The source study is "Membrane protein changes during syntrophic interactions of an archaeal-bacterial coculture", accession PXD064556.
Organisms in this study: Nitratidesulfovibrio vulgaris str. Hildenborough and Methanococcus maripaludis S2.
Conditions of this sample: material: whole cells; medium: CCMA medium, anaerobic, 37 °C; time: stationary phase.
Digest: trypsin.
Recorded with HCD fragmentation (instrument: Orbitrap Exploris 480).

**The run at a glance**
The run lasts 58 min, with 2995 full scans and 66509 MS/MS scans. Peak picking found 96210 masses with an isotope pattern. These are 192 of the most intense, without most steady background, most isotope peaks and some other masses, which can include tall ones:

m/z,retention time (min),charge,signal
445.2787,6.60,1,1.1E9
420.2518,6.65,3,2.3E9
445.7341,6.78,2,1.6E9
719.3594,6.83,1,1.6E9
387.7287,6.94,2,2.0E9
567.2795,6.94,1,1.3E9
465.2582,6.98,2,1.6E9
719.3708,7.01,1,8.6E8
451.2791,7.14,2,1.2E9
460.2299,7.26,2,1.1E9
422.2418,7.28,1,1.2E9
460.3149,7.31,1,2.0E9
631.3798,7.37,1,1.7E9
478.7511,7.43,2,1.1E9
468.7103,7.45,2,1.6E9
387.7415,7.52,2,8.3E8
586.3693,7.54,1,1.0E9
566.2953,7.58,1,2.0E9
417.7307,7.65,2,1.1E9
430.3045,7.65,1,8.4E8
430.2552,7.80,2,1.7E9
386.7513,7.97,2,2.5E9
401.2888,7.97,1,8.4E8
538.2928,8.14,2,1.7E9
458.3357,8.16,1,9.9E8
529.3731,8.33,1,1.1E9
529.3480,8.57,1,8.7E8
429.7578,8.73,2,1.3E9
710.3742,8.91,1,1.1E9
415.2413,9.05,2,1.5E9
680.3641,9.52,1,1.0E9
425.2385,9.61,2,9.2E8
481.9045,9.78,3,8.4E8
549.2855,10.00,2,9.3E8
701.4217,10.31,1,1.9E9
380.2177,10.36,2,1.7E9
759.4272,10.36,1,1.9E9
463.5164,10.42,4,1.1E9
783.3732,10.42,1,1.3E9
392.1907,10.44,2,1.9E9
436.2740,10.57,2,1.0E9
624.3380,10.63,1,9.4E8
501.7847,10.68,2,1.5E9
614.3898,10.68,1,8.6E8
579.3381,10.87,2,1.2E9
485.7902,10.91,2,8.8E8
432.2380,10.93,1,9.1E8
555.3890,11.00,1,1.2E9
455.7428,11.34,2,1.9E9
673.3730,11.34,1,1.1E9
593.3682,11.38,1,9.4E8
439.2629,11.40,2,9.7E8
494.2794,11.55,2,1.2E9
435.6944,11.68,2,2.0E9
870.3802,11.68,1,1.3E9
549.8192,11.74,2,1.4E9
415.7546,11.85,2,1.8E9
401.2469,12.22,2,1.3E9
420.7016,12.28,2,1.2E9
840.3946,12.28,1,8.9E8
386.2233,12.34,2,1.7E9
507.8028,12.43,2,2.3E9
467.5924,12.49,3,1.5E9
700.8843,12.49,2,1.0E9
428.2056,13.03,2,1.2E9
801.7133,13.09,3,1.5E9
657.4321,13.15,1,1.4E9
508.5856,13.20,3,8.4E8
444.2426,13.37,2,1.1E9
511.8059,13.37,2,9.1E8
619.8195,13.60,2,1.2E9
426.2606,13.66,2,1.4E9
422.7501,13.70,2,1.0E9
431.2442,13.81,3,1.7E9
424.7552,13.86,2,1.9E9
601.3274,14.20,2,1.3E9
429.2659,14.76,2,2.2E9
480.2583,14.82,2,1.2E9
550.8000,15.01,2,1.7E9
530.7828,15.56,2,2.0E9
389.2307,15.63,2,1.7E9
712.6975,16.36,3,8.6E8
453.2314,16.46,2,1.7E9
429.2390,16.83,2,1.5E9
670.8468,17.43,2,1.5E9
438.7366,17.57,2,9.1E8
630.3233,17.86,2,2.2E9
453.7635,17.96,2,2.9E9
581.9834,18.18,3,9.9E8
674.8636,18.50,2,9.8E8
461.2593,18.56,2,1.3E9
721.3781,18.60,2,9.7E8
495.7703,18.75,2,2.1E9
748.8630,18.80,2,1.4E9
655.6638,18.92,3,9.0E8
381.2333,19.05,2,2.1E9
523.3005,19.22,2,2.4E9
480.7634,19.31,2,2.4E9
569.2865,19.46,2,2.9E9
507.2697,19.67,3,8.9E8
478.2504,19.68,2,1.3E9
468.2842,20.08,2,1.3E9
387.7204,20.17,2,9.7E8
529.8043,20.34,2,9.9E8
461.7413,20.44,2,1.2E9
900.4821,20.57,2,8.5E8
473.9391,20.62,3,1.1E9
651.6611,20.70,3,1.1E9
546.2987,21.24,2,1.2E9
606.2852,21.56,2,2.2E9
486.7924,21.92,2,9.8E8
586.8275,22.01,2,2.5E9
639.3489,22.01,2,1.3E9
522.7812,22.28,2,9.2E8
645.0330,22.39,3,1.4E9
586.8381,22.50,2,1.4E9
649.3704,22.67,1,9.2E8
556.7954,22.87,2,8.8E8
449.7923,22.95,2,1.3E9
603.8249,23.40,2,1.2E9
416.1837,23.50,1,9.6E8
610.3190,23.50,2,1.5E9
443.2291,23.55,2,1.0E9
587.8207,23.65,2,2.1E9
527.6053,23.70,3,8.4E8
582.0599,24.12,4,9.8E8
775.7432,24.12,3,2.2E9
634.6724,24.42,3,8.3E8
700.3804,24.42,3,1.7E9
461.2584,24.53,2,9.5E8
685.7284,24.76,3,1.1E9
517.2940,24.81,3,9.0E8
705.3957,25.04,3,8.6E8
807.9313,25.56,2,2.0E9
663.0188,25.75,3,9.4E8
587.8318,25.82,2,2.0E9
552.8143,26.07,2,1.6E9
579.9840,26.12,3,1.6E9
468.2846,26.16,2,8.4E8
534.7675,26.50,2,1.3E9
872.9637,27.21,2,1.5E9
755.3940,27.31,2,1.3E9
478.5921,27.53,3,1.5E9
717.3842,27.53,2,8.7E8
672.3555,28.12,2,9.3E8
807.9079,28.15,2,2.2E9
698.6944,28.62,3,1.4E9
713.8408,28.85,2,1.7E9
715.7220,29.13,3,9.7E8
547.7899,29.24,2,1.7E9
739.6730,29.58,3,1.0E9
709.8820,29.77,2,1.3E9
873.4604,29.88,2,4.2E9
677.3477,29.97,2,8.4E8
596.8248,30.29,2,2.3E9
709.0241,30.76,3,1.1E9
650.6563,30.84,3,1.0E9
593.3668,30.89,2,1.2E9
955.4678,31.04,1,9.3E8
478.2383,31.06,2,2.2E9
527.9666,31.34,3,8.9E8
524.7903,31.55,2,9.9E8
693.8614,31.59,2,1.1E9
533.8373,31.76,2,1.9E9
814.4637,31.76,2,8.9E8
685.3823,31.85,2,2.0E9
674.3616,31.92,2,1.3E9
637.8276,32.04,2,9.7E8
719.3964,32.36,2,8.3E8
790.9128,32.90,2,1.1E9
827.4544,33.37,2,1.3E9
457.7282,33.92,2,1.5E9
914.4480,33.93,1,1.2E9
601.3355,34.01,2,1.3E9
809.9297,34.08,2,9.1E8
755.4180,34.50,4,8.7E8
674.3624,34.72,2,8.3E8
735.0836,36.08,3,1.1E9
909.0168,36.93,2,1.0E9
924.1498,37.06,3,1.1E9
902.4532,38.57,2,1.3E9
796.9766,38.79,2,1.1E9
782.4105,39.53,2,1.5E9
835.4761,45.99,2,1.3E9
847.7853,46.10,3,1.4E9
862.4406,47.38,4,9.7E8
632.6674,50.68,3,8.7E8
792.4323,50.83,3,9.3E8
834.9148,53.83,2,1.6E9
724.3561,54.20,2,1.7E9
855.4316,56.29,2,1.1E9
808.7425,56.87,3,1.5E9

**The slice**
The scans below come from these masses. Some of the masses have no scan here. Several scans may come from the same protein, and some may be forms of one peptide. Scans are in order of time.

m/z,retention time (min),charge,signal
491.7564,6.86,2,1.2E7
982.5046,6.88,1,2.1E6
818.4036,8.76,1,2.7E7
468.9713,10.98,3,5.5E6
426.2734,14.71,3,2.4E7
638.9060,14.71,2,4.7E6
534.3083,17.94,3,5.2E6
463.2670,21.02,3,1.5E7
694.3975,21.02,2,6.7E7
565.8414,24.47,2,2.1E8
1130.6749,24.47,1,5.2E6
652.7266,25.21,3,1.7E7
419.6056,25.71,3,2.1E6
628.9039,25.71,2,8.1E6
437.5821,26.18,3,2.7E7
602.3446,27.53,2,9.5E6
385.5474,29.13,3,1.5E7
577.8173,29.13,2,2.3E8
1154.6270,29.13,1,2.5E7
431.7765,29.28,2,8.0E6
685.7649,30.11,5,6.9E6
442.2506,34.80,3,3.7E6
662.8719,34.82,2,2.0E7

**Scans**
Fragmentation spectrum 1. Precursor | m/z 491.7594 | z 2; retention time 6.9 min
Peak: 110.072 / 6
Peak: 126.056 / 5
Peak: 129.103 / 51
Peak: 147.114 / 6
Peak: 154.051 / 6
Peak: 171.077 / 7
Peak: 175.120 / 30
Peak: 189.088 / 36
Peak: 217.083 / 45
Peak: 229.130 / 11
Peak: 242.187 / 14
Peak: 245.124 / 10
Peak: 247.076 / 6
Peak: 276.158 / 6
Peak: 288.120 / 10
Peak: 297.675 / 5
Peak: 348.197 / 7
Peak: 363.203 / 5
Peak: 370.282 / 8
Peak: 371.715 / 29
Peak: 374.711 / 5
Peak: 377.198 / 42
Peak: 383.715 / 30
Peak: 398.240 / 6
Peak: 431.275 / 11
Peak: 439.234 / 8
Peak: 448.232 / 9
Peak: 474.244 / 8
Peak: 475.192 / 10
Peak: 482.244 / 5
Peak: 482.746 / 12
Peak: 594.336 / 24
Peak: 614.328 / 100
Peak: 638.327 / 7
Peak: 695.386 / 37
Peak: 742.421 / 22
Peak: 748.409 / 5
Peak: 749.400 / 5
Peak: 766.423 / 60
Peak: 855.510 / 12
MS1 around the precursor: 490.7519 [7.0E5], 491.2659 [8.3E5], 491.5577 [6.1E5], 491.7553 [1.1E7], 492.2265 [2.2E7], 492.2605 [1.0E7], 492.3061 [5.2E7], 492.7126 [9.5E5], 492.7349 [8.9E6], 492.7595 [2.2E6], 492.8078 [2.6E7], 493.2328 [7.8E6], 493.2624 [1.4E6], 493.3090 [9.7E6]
Fragment assignments:
129.10 y1-H2O
147.11 y1
189.09 a2
217.08 b2
288.12 b3
297.68 y4²⁺
348.20 y5²⁺
374.71 y6-H2O²⁺
383.72 y6²⁺
431.28 y3
439.23 y7-H2O²⁺
448.23 y7²⁺
482.75 prec-H2O²⁺
594.34 y4
695.39 y5
748.41 y6-H2O
749.40 y6-NH3
766.42 y6
Plausible peptides: {"SEATYQRK": "90%"}
Apparently also in the isolation window: KLKPTSPGR (2+), giving y1 175.12, b2 242.19, b3 370.28, y6 614.33, y7 742.42, y8 855.51

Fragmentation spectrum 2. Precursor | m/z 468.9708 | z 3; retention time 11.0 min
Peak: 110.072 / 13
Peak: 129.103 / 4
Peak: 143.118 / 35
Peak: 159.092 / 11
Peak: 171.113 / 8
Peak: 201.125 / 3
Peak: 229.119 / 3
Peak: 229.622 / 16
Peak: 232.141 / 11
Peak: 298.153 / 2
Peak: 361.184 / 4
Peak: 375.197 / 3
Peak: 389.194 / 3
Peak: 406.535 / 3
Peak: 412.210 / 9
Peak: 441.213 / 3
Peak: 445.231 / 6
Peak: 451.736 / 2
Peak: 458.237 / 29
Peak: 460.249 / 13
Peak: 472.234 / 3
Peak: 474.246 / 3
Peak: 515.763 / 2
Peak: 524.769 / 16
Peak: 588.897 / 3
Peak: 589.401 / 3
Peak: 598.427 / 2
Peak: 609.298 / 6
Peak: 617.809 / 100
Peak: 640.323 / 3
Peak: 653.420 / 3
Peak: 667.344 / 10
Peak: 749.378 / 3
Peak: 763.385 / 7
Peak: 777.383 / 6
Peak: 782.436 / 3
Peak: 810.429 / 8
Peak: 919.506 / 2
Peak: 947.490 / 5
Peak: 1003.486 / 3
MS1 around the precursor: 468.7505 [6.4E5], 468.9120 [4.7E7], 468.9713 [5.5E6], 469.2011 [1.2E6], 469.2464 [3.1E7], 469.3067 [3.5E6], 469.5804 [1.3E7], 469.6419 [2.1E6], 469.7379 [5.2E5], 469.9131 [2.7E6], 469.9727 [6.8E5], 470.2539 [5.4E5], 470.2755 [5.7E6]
Fragment assignments:
110.07 immonium H
129.10 y1-H2O
201.13 a2
229.12 b2
588.90 y10²⁺
589.40 y10²⁺ isotope
598.43 y5
653.42 y11²⁺
Plausible peptides: {"VETLVKHPLLKK": "90%"}
Apparently also in the isolation window: AVWERPAHPEGR (3+), giving b2 171.11, y2 232.14, y3 361.18, y4 458.24, y7 763.39, b7 810.43, b8 947.49

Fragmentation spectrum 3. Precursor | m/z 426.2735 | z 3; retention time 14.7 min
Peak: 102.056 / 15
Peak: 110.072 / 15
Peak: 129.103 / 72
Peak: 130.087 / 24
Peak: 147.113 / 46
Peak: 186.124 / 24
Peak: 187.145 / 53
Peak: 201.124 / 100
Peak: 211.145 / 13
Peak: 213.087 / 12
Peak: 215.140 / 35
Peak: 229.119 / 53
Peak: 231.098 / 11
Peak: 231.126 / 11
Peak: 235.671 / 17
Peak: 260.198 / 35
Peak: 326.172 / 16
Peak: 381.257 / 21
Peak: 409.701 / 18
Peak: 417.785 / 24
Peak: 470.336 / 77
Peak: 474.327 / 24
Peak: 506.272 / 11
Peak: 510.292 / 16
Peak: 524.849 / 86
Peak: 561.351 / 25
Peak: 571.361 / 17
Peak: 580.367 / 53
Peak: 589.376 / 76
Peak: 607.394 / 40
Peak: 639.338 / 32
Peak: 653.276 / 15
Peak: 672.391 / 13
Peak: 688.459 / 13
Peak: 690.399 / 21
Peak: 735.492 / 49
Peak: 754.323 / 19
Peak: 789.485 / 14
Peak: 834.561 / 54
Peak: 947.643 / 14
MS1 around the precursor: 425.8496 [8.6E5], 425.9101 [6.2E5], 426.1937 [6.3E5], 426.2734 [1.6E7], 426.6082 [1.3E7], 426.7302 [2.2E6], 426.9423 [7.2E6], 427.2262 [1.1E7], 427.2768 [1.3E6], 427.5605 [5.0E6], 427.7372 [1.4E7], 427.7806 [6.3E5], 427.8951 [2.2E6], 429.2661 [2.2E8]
Against scan 2, this peptide measures about 128.09 Da lighter. Recurring here: that scan's b2. Shifted by that mass, divided by the ion's charge: that scan's y5 to 470.34 (y4 here), y10²⁺ to 524.85 (y9²⁺ here), y11²⁺ to 589.38 (y10²⁺ here).
Fragment assignments:
102.06 immonium E
110.07 immonium H
129.10 y1-H2O
130.09 y1-NH3
147.11 y1
187.15 y3²⁺
201.12 a2
211.15 int(PL)
213.09 int(ET-H2O)
215.14 int(TL)
229.12 b2
231.10 int(ET)
235.67 y4²⁺
260.20 y2
417.79 y7²⁺
470.34 y4
474.33 y8²⁺
524.85 y9²⁺
580.37 y10-H2O²⁺
589.38 y10²⁺
607.39 y5
735.49 y6
834.56 y7
947.64 y8
Plausible peptides: {"VETLVKHPLLK": "99%"}

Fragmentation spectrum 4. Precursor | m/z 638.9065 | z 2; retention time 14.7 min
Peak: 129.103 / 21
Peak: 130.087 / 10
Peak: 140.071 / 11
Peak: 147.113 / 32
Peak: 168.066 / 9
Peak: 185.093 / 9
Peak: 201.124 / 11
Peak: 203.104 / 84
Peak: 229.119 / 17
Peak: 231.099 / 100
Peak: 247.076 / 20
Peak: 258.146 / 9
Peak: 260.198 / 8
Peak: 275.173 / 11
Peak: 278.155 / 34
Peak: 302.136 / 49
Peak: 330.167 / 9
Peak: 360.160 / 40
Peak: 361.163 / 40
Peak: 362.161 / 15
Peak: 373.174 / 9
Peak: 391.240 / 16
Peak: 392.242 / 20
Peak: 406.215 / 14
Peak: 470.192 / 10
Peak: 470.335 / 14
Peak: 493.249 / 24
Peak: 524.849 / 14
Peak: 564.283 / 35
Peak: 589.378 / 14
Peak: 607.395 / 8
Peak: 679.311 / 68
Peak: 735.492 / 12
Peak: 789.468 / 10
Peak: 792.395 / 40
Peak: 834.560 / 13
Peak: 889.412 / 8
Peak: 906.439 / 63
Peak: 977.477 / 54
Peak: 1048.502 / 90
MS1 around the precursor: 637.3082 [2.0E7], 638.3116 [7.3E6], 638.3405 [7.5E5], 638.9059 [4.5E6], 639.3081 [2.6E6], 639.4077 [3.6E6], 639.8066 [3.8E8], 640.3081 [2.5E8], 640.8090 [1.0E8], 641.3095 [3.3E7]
The same neutral mass as scan 3, in a different charge state and at about the same time. The peaks in common include that scan's b2, y1, y2, y4, y5, y6, y7 and y9²⁺.
Fragment assignments:
129.10 y1-H2O
130.09 y1-NH3
147.11 y1
201.12 a2
229.12 b2
260.20 y2
330.17 b3
470.34 y4
524.85 y9²⁺
607.40 y5
735.49 y6
789.47 b7-H2O
834.56 y7
Plausible peptides: {"VETLVKHPLLK": "99%"}
Apparently also in the isolation window: TEAANLDASMQK (2+), giving b2 231.10, y2 275.17, b3 302.14, b4 373.17, y3 406.22, y4 493.25, y5 564.28, y6 679.31, y7 792.40, y8 906.44, y9 977.48

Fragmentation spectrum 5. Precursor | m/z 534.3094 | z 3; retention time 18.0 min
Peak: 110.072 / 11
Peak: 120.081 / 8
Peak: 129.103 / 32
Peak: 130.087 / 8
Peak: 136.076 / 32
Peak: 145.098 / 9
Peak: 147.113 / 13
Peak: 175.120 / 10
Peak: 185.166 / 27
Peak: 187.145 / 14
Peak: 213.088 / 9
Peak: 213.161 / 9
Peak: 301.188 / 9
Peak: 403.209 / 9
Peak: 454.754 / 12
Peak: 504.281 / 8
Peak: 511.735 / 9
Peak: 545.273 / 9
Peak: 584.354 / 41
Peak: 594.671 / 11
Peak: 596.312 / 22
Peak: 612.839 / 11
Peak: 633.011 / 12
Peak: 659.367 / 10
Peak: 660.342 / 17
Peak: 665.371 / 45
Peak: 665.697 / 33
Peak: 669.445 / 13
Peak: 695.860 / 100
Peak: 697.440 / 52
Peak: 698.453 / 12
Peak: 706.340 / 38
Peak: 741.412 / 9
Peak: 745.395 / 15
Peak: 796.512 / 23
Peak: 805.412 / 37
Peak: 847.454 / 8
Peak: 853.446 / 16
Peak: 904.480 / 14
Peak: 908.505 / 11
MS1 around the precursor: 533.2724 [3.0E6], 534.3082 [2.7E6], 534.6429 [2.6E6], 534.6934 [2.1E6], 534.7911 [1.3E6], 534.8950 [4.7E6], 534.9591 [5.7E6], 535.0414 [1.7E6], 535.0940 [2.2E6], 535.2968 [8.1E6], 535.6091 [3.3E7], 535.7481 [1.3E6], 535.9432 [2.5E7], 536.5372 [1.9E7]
Fragment assignments:
129.10 y1-H2O
130.09 y1-NH3
147.11 y1
403.21 y7²⁺
504.28 y4
584.35 b6
669.45 a7
697.44 b7
706.34 y6
796.51 b8
805.41 y7
904.48 y8
Plausible peptides: {"GRTLVGIVVSDKNDK": "90%"}

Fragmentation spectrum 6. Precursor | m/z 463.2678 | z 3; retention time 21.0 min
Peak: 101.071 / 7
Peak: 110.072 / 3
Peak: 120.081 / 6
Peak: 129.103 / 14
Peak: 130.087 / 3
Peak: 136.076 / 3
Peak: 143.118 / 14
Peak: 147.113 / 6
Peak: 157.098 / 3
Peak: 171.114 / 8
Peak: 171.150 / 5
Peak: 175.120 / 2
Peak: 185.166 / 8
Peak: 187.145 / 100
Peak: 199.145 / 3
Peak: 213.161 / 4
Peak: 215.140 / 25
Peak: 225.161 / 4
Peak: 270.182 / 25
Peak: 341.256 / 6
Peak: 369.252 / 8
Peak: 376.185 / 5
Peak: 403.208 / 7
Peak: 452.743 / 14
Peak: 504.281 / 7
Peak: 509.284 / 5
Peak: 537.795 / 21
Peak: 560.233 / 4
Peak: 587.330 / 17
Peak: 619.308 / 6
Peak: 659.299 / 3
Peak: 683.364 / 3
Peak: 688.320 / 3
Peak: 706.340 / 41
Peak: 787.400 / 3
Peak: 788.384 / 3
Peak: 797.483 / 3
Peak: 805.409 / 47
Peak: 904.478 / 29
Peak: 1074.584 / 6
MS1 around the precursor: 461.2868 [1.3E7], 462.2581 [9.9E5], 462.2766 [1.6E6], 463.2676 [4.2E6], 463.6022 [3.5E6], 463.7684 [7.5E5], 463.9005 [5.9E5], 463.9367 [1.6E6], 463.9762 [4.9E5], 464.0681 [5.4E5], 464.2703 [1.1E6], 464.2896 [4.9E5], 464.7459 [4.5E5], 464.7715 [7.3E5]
Compared with scan 5, the neutral mass is about 213.12 Da lighter. The peaks in common include that scan's y1, y4, y6, y7, y7²⁺ and y8.
Fragment assignments:
129.10 y1-H2O
130.09 y1-NH3
143.12 int(GI-CO)
147.11 y1
157.10 int(VG)
171.11 int(GI)
171.15 int(VV-CO)
185.17 int(LV-CO)
187.15 a2
199.15 int(VV)
213.16 int(LV)
215.14 b2
270.18 int(LVG)
369.25 int(VGIV)
376.19 y3
403.21 y7²⁺
452.74 y8²⁺
504.28 y4
509.28 y9²⁺
537.80 y10²⁺
587.33 y11²⁺
619.31 y5
706.34 y6
787.40 y7-H2O
788.38 y7-NH3
805.41 y7
904.48 y8
1074.58 y10
Plausible peptides: {"TLVGIVVSDKNDK": "99%"}

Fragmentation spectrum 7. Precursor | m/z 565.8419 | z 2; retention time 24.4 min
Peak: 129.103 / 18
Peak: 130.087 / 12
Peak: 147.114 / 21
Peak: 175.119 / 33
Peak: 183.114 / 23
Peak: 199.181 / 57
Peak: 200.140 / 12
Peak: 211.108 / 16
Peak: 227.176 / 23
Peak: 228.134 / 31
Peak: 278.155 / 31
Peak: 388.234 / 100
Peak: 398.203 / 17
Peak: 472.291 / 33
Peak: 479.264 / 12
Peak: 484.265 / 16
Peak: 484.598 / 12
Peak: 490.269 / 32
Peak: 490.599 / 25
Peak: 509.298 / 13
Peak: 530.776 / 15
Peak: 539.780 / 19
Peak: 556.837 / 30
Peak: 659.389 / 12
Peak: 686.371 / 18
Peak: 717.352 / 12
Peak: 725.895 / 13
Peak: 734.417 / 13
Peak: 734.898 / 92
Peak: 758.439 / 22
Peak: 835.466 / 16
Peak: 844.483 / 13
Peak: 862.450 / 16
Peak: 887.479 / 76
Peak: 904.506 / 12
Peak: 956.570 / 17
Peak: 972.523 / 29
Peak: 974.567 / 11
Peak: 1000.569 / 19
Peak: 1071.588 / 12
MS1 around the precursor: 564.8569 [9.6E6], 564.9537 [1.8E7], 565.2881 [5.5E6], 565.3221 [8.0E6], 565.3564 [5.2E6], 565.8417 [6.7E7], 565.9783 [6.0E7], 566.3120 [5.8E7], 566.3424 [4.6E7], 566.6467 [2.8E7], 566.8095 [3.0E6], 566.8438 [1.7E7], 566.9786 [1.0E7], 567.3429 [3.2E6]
Fragment assignments:
175.12 y1
199.18 a2
227.18 b2
228.13 y4-NH3²⁺
388.23 y6²⁺
472.29 y4
509.30 y8²⁺
556.84 prec-H2O²⁺
659.39 b5
758.44 y6-NH3
887.48 y7-NH3
904.51 y7
956.57 b8
1000.57 y8-NH3
Plausible peptides: {"IIEFRPLSR": "99%"}
Apparently also in the isolation window: INPGDKVHTLETIMK (3+), giving y1 147.11, y2 278.16, y6 734.42, y7 835.47, y8 972.52, y9 1071.59

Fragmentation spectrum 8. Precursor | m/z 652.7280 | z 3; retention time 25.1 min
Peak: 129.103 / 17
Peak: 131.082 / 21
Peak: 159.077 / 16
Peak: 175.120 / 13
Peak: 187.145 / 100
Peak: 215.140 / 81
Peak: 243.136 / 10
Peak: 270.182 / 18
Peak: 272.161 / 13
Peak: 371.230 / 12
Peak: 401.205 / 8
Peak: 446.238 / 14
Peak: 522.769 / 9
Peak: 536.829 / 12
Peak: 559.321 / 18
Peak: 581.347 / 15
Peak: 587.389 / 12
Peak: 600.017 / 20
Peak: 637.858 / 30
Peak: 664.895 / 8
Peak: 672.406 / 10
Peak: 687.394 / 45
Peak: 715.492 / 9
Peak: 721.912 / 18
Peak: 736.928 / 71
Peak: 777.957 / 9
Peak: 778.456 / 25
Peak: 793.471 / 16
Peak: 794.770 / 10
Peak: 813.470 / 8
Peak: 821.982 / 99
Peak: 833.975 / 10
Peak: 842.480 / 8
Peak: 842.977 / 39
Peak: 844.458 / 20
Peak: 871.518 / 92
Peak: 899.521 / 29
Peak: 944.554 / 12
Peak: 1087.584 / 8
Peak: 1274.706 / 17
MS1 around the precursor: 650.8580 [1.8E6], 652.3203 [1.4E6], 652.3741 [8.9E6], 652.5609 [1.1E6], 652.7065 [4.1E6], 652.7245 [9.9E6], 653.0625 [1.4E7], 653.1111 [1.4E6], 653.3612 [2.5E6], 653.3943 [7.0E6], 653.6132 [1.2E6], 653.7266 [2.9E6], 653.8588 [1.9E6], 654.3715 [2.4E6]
Against scan 6, the neutral mass is about 568.38 Da heavier. Recurring here: scan 6's b2. Moved by the same mass, divided by the ion's charge: scan 6's y1 to 715.49 (y6 here), y3 to 944.55 (y8 here), y6 to 1274.71 (y11 here), y7²⁺ to 687.39 (y12²⁺ here), y8²⁺ to 736.93 (y13²⁺ here).
Fragment assignments:
175.12 y1
187.15 a2
215.14 b2
270.18 int(LVG)
371.23 b4
401.21 int(VVSD)
536.83 y9²⁺
581.35 y16³⁺
587.39 y5
637.86 y11²⁺
687.39 y12²⁺
715.49 y6
736.93 y13²⁺
793.47 y14²⁺
821.98 y15²⁺
871.52 y16²⁺
944.55 y8
1274.71 y11
Plausible peptides: {"TLVGIVVSDKNDKTIVVR": "99%"}

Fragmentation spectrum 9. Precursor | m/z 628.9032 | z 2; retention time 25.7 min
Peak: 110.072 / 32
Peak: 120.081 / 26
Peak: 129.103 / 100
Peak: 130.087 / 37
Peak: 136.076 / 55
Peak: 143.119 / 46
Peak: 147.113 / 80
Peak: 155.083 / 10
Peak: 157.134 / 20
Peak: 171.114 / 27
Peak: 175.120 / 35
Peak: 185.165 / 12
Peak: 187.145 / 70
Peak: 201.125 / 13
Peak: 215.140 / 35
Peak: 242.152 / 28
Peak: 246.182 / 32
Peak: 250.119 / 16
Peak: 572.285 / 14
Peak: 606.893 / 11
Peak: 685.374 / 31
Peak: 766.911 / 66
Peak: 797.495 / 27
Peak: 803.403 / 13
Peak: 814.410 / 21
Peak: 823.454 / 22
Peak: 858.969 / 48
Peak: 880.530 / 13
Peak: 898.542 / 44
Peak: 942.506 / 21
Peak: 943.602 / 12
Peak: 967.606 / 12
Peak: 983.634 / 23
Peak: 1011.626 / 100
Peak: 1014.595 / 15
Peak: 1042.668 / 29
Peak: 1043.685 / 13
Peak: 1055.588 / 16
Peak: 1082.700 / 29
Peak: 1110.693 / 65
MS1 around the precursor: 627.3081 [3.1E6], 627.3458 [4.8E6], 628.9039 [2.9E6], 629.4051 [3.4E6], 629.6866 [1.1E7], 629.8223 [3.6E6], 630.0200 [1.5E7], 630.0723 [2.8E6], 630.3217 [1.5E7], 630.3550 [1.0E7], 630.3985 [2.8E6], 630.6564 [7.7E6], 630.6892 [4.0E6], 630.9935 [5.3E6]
Fragment assignments:
129.10 y1-H2O
130.09 y1-NH3
147.11 y1
187.15 a2
215.14 b2
246.18 y2
797.50 b7
880.53 b8-H2O
898.54 b8
943.60 y8
983.63 a9
1011.63 b9
1042.67 y9
1082.70 a10
1110.69 b10
Plausible peptides: {"TIVVRVETLVK": "99%"}
Apparently also in the isolation window: GIAIYGEKLKELGQPDR (3+), giving b2 171.11, y1 175.12, b3 242.15, y5 572.29, y7 814.41, y8 942.51, y9 1055.59

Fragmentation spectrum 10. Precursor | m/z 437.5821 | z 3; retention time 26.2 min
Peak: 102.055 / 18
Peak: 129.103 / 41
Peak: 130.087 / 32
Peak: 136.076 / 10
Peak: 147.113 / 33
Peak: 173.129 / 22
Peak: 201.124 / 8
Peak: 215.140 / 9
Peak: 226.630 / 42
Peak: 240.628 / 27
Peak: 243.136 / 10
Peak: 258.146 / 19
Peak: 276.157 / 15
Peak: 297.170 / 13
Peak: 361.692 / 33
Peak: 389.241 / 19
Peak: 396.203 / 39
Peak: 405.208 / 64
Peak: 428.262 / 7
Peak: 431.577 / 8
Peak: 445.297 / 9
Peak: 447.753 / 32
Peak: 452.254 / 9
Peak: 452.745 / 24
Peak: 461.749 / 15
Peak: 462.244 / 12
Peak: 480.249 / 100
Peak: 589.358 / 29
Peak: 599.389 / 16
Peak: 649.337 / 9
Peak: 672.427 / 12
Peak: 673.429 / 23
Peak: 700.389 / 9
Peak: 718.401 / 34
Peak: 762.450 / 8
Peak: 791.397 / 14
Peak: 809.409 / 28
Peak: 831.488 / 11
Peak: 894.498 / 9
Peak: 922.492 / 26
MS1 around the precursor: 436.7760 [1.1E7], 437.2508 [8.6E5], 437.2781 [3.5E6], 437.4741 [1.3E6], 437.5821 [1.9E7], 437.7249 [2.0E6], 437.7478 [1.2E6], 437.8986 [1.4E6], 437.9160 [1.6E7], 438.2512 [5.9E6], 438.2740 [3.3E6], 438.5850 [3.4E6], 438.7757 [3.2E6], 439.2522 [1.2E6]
Fragment assignments:
102.06 immonium E
129.10 y1-H2O
130.09 y1-NH3
147.11 y1
173.13 int(SI-CO)
201.12 int(SI)
215.14 int(LE-CO)
240.63 b3²⁺
243.14 int(LE)
258.15 y2-H2O
276.16 y2
297.17 b4²⁺
361.69 b5²⁺
389.24 y3
396.20 b6-H2O²⁺
405.21 b6²⁺
431.58 prec-H2O³⁺
452.25 a3
452.75 b7-H2O²⁺
461.75 b7²⁺
480.25 b3
589.36 y5
700.39 y6-H2O
718.40 y6
791.40 b6-H2O
809.41 b6
831.49 y7
894.50 a7
922.49 b7
Plausible peptides: {"RWHLESILEK": "99%"}

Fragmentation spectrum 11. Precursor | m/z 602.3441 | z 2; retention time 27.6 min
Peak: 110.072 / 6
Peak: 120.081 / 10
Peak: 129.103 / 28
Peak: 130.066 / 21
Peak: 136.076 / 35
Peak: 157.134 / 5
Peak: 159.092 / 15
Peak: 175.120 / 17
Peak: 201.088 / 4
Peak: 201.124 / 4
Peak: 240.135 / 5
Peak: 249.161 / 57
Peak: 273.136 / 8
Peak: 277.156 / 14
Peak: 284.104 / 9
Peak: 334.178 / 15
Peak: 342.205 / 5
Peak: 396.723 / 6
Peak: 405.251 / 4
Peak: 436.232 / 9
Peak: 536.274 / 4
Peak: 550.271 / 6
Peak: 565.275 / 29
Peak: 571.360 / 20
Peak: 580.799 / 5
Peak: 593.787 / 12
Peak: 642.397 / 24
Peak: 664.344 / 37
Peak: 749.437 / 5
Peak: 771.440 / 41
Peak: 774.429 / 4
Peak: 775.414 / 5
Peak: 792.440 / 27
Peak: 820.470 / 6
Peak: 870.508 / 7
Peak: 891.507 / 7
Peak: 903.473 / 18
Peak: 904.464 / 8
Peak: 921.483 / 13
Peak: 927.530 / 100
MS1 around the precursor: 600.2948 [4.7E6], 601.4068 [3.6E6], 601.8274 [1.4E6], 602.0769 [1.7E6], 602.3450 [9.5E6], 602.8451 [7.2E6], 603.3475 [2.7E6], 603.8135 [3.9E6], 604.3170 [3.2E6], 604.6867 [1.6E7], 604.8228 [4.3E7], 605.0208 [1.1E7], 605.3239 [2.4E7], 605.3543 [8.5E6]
Fragment assignments:
136.08 immonium Y
175.12 y1
201.09 int(EA)
201.12 int(SL)
249.16 a2
277.16 b2
334.18 b3
571.36 y5
642.40 y6
771.44 y7
870.51 y8
927.53 y9
Plausible peptides: {"YIGVEAPSLVR": "99%"}

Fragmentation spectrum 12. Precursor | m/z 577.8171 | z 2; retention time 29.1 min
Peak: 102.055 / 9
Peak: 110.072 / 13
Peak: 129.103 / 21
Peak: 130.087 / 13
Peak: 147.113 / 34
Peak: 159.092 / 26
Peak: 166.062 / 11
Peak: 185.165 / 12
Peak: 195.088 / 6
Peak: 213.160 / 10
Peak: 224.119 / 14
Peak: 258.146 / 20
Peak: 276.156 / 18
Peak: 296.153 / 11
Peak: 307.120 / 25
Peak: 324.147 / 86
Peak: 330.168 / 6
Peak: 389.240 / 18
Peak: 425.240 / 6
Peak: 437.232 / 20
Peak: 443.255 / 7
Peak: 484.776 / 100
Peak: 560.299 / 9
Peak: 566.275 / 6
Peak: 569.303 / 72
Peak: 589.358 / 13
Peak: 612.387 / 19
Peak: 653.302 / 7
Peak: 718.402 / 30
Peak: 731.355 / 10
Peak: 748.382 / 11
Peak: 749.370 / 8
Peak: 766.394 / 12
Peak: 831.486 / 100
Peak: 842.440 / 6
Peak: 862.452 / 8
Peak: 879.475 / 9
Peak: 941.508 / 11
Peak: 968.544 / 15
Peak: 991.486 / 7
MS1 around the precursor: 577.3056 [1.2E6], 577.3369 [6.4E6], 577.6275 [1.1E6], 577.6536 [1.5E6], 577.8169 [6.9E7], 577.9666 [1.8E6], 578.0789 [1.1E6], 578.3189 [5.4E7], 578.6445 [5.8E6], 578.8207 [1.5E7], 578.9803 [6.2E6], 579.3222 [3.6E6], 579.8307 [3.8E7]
Against scan 10, this peptide measures about 156.10 Da lighter. Recurring here: scan 10's y1, y2, y3, y5, y6 and y7. Shifted by that mass: scan 10's b3 to 324.15 (b2 here), b6 to 653.30 (b5 here), b7 to 766.39 (b6 here).
Fragment assignments:
102.06 immonium E
110.07 immonium H
129.10 y1-H2O
130.09 y1-NH3
147.11 y1
159.09 immonium W
258.15 y2-H2O
276.16 y2
296.15 a2
324.15 b2
330.17 int(LES)
389.24 y3
437.23 b3
443.26 int(LESI)
484.78 y8²⁺
566.28 b4
569.30 prec-NH3²⁺
589.36 y5
653.30 b5
718.40 y6
748.38 b6-H2O
766.39 b6
831.49 y7
879.48 b7
968.54 y8
Plausible peptides: {"WHLESILEK": "99%"}

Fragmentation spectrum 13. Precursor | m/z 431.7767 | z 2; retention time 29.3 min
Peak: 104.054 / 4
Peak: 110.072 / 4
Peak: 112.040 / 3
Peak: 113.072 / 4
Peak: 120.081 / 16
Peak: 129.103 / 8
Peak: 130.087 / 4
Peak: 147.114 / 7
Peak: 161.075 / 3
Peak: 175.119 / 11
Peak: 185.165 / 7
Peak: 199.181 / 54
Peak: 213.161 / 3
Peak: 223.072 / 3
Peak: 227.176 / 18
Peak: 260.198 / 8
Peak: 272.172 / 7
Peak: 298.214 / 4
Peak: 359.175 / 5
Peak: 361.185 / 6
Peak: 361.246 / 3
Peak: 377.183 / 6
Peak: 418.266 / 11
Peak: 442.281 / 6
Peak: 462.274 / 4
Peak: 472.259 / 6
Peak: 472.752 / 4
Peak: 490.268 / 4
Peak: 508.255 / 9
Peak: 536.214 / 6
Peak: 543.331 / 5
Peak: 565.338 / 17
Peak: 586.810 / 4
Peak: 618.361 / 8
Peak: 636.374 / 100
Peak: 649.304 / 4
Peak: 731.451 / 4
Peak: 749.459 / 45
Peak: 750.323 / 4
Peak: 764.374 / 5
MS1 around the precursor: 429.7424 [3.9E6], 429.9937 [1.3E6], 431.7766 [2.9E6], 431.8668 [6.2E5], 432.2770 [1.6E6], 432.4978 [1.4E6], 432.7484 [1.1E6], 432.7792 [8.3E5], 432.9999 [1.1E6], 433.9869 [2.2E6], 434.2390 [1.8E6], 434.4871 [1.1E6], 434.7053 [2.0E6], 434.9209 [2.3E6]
Fragment assignments:
120.08 immonium F
129.10 y1-H2O
130.09 y1-NH3
147.11 y1
199.18 a2
227.18 b2
260.20 y2
298.21 b3
361.25 y3
377.18 int(AFGT)
418.27 y4
565.34 y5
618.36 y6-H2O
636.37 y6
731.45 y7-H2O
749.46 y7
Plausible peptides: {"ILAFGTLK": "99%"}

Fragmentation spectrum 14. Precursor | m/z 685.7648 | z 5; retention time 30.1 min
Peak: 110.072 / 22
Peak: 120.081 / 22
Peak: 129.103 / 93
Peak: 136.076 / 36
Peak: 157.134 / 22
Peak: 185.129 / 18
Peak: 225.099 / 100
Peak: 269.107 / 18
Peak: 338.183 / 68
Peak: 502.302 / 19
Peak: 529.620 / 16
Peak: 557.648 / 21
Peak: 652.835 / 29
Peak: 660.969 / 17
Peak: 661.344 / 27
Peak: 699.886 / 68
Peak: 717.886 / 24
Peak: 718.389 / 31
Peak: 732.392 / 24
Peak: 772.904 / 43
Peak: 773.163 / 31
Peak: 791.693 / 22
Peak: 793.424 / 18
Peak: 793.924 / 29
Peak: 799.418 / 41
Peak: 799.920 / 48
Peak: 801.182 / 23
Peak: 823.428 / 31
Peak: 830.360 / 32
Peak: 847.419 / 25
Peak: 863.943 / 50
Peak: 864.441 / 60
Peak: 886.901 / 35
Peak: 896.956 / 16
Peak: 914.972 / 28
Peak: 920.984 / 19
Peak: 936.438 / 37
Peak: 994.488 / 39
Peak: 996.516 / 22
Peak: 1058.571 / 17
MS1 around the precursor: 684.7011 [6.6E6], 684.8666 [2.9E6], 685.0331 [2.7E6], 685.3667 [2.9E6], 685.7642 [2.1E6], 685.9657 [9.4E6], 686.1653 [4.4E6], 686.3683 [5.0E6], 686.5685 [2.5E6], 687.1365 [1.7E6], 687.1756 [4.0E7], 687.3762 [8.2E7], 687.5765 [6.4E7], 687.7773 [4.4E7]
Fragment assignments: none
Plausible peptides: unknown

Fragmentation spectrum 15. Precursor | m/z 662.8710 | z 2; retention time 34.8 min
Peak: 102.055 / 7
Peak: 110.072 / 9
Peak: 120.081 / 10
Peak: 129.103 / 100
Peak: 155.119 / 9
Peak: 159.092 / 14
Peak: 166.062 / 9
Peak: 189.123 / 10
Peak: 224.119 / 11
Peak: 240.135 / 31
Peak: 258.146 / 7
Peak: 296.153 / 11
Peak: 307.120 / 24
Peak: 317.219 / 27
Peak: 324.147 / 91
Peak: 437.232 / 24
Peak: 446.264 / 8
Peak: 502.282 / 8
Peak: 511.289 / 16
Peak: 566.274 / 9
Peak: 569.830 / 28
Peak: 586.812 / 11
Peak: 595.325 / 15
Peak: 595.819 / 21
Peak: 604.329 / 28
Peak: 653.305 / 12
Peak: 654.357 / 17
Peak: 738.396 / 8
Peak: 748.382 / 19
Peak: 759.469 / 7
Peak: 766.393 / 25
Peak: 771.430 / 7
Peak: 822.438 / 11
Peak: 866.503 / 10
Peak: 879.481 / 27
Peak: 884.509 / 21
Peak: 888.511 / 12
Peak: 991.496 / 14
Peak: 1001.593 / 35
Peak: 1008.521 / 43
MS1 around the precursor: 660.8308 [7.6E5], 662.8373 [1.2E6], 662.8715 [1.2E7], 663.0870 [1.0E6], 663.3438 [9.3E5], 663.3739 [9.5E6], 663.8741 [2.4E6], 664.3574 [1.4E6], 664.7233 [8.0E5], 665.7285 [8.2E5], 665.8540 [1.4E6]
Relative to scan 12, this peptide measures about 170.11 Da heavier. Shared peaks include scan 12's b2, b3, b4, b5, b6 and b7. Shifted by that mass: that scan's y1 to 317.22 (y3 here), y2 to 446.26 (y4 here), y5 to 759.47 (y7 here), y6 to 888.51 (y8 here), y7 to 1001.59 (y9 here).
Fragment assignments:
102.06 immonium E
110.07 immonium H
159.09 immonium W
189.12 y2
240.14 int(EK-H2O)
258.15 int(EK)
296.15 a2
317.22 y3
324.15 b2
437.23 b3
446.26 y4
566.27 b4
569.83 y10²⁺
595.33 b10-H2O²⁺
595.82 b10-NH3²⁺
604.33 b10²⁺
653.31 b5
654.36 prec-NH3²⁺
738.40 a6
748.38 b6-H2O
759.47 y7
766.39 b6
879.48 b7
888.51 y8
1001.59 y9
1008.52 b8
Plausible peptides: {"WHLESILEKAV": "99%"}

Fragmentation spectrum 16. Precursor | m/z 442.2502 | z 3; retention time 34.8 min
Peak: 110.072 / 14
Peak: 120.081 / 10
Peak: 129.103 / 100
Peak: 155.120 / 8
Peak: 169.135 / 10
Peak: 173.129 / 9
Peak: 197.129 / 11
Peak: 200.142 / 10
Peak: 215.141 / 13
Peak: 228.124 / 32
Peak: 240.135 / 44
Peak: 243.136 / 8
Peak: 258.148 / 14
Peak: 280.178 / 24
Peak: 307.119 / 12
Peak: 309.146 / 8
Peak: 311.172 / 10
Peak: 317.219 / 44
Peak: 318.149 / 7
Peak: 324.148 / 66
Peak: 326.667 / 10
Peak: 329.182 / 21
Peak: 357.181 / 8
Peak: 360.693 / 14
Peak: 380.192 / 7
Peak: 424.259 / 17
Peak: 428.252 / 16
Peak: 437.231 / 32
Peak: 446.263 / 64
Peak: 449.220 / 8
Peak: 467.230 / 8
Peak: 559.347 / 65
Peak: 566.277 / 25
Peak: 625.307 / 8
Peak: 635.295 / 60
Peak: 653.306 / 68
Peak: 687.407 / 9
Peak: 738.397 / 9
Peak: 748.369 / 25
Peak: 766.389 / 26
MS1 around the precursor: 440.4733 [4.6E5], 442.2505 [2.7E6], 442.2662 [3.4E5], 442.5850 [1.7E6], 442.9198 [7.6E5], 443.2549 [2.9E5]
Same neutral mass as scan 15, at another charge and at about the same time. Shared peaks include that scan's b2, b3, b4, b5, b6, y3 and y4.
Fragment assignments:
110.07 immonium H
200.14 int(KA)
215.14 int(LE-CO)
240.14 int(EK-H2O)
243.14 int(LE)
258.15 int(EK)
280.18 y5²⁺
311.17 int(EKA-H2O)
317.22 y3
318.15 b5-H2O²⁺
324.15 b2
329.18 int(EKA)
380.19 int(HLE)
428.25 y4-H2O
437.23 b3
446.26 y4
467.23 int(HLES)
559.35 y5
566.28 b4
635.30 b5-H2O
653.31 b5
738.40 a6
766.39 b6
Plausible peptides: {"WHLESILEKAV": "99%"}

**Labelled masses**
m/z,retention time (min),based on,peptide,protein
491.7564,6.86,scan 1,SEATYQRK,rpsQ
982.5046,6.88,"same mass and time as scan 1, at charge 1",SEATYQRK,rpsQ
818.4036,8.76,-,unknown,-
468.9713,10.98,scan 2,VETLVKHPLLKK,rpsQ
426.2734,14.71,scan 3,VETLVKHPLLK,rpsQ
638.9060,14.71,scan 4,VETLVKHPLLK,rpsQ
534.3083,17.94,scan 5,GRTLVGIVVSDKNDK,rpsQ
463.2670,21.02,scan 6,TLVGIVVSDKNDK,rpsQ
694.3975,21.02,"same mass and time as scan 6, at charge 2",TLVGIVVSDKNDK,rpsQ
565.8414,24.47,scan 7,IIEFRPLSR,rpsQ
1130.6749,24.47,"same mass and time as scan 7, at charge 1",IIEFRPLSR,rpsQ
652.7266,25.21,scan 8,TLVGIVVSDKNDKTIVVR,rpsQ
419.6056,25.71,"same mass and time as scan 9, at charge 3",TIVVRVETLVK,rpsQ
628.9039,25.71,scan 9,TIVVRVETLVK,rpsQ
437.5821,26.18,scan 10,RWHLESILEK,rpsQ
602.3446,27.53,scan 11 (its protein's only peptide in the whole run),YIGVEAPSLVR,"Transcriptional regulator, MarR family (Q72G00) (rests on one peptide)"
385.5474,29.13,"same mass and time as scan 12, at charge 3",WHLESILEK,rpsQ
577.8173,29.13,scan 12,WHLESILEK,rpsQ
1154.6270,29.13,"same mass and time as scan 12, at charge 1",WHLESILEK,rpsQ
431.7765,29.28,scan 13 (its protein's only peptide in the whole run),ILAFGTLK,Nucleic acid binding OB-fold tRNA/helicase-type (Q6M0Z7) (rests on one peptide)
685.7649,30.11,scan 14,unknown,-
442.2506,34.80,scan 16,WHLESILEKAV,rpsQ
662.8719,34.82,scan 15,WHLESILEKAV,rpsQ

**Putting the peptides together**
- Scans 1, 2, 3, 4, 5, 6, 7, 8, 9, 10, 12, 15 and 16: 11 peptides of Small ribosomal subunit protein uS17 (rpsQ, Q72CH1, Nitratidesulfovibrio vulgaris). These scans cover residues 2-41, 66-74 and 77-88 of its 88 residues.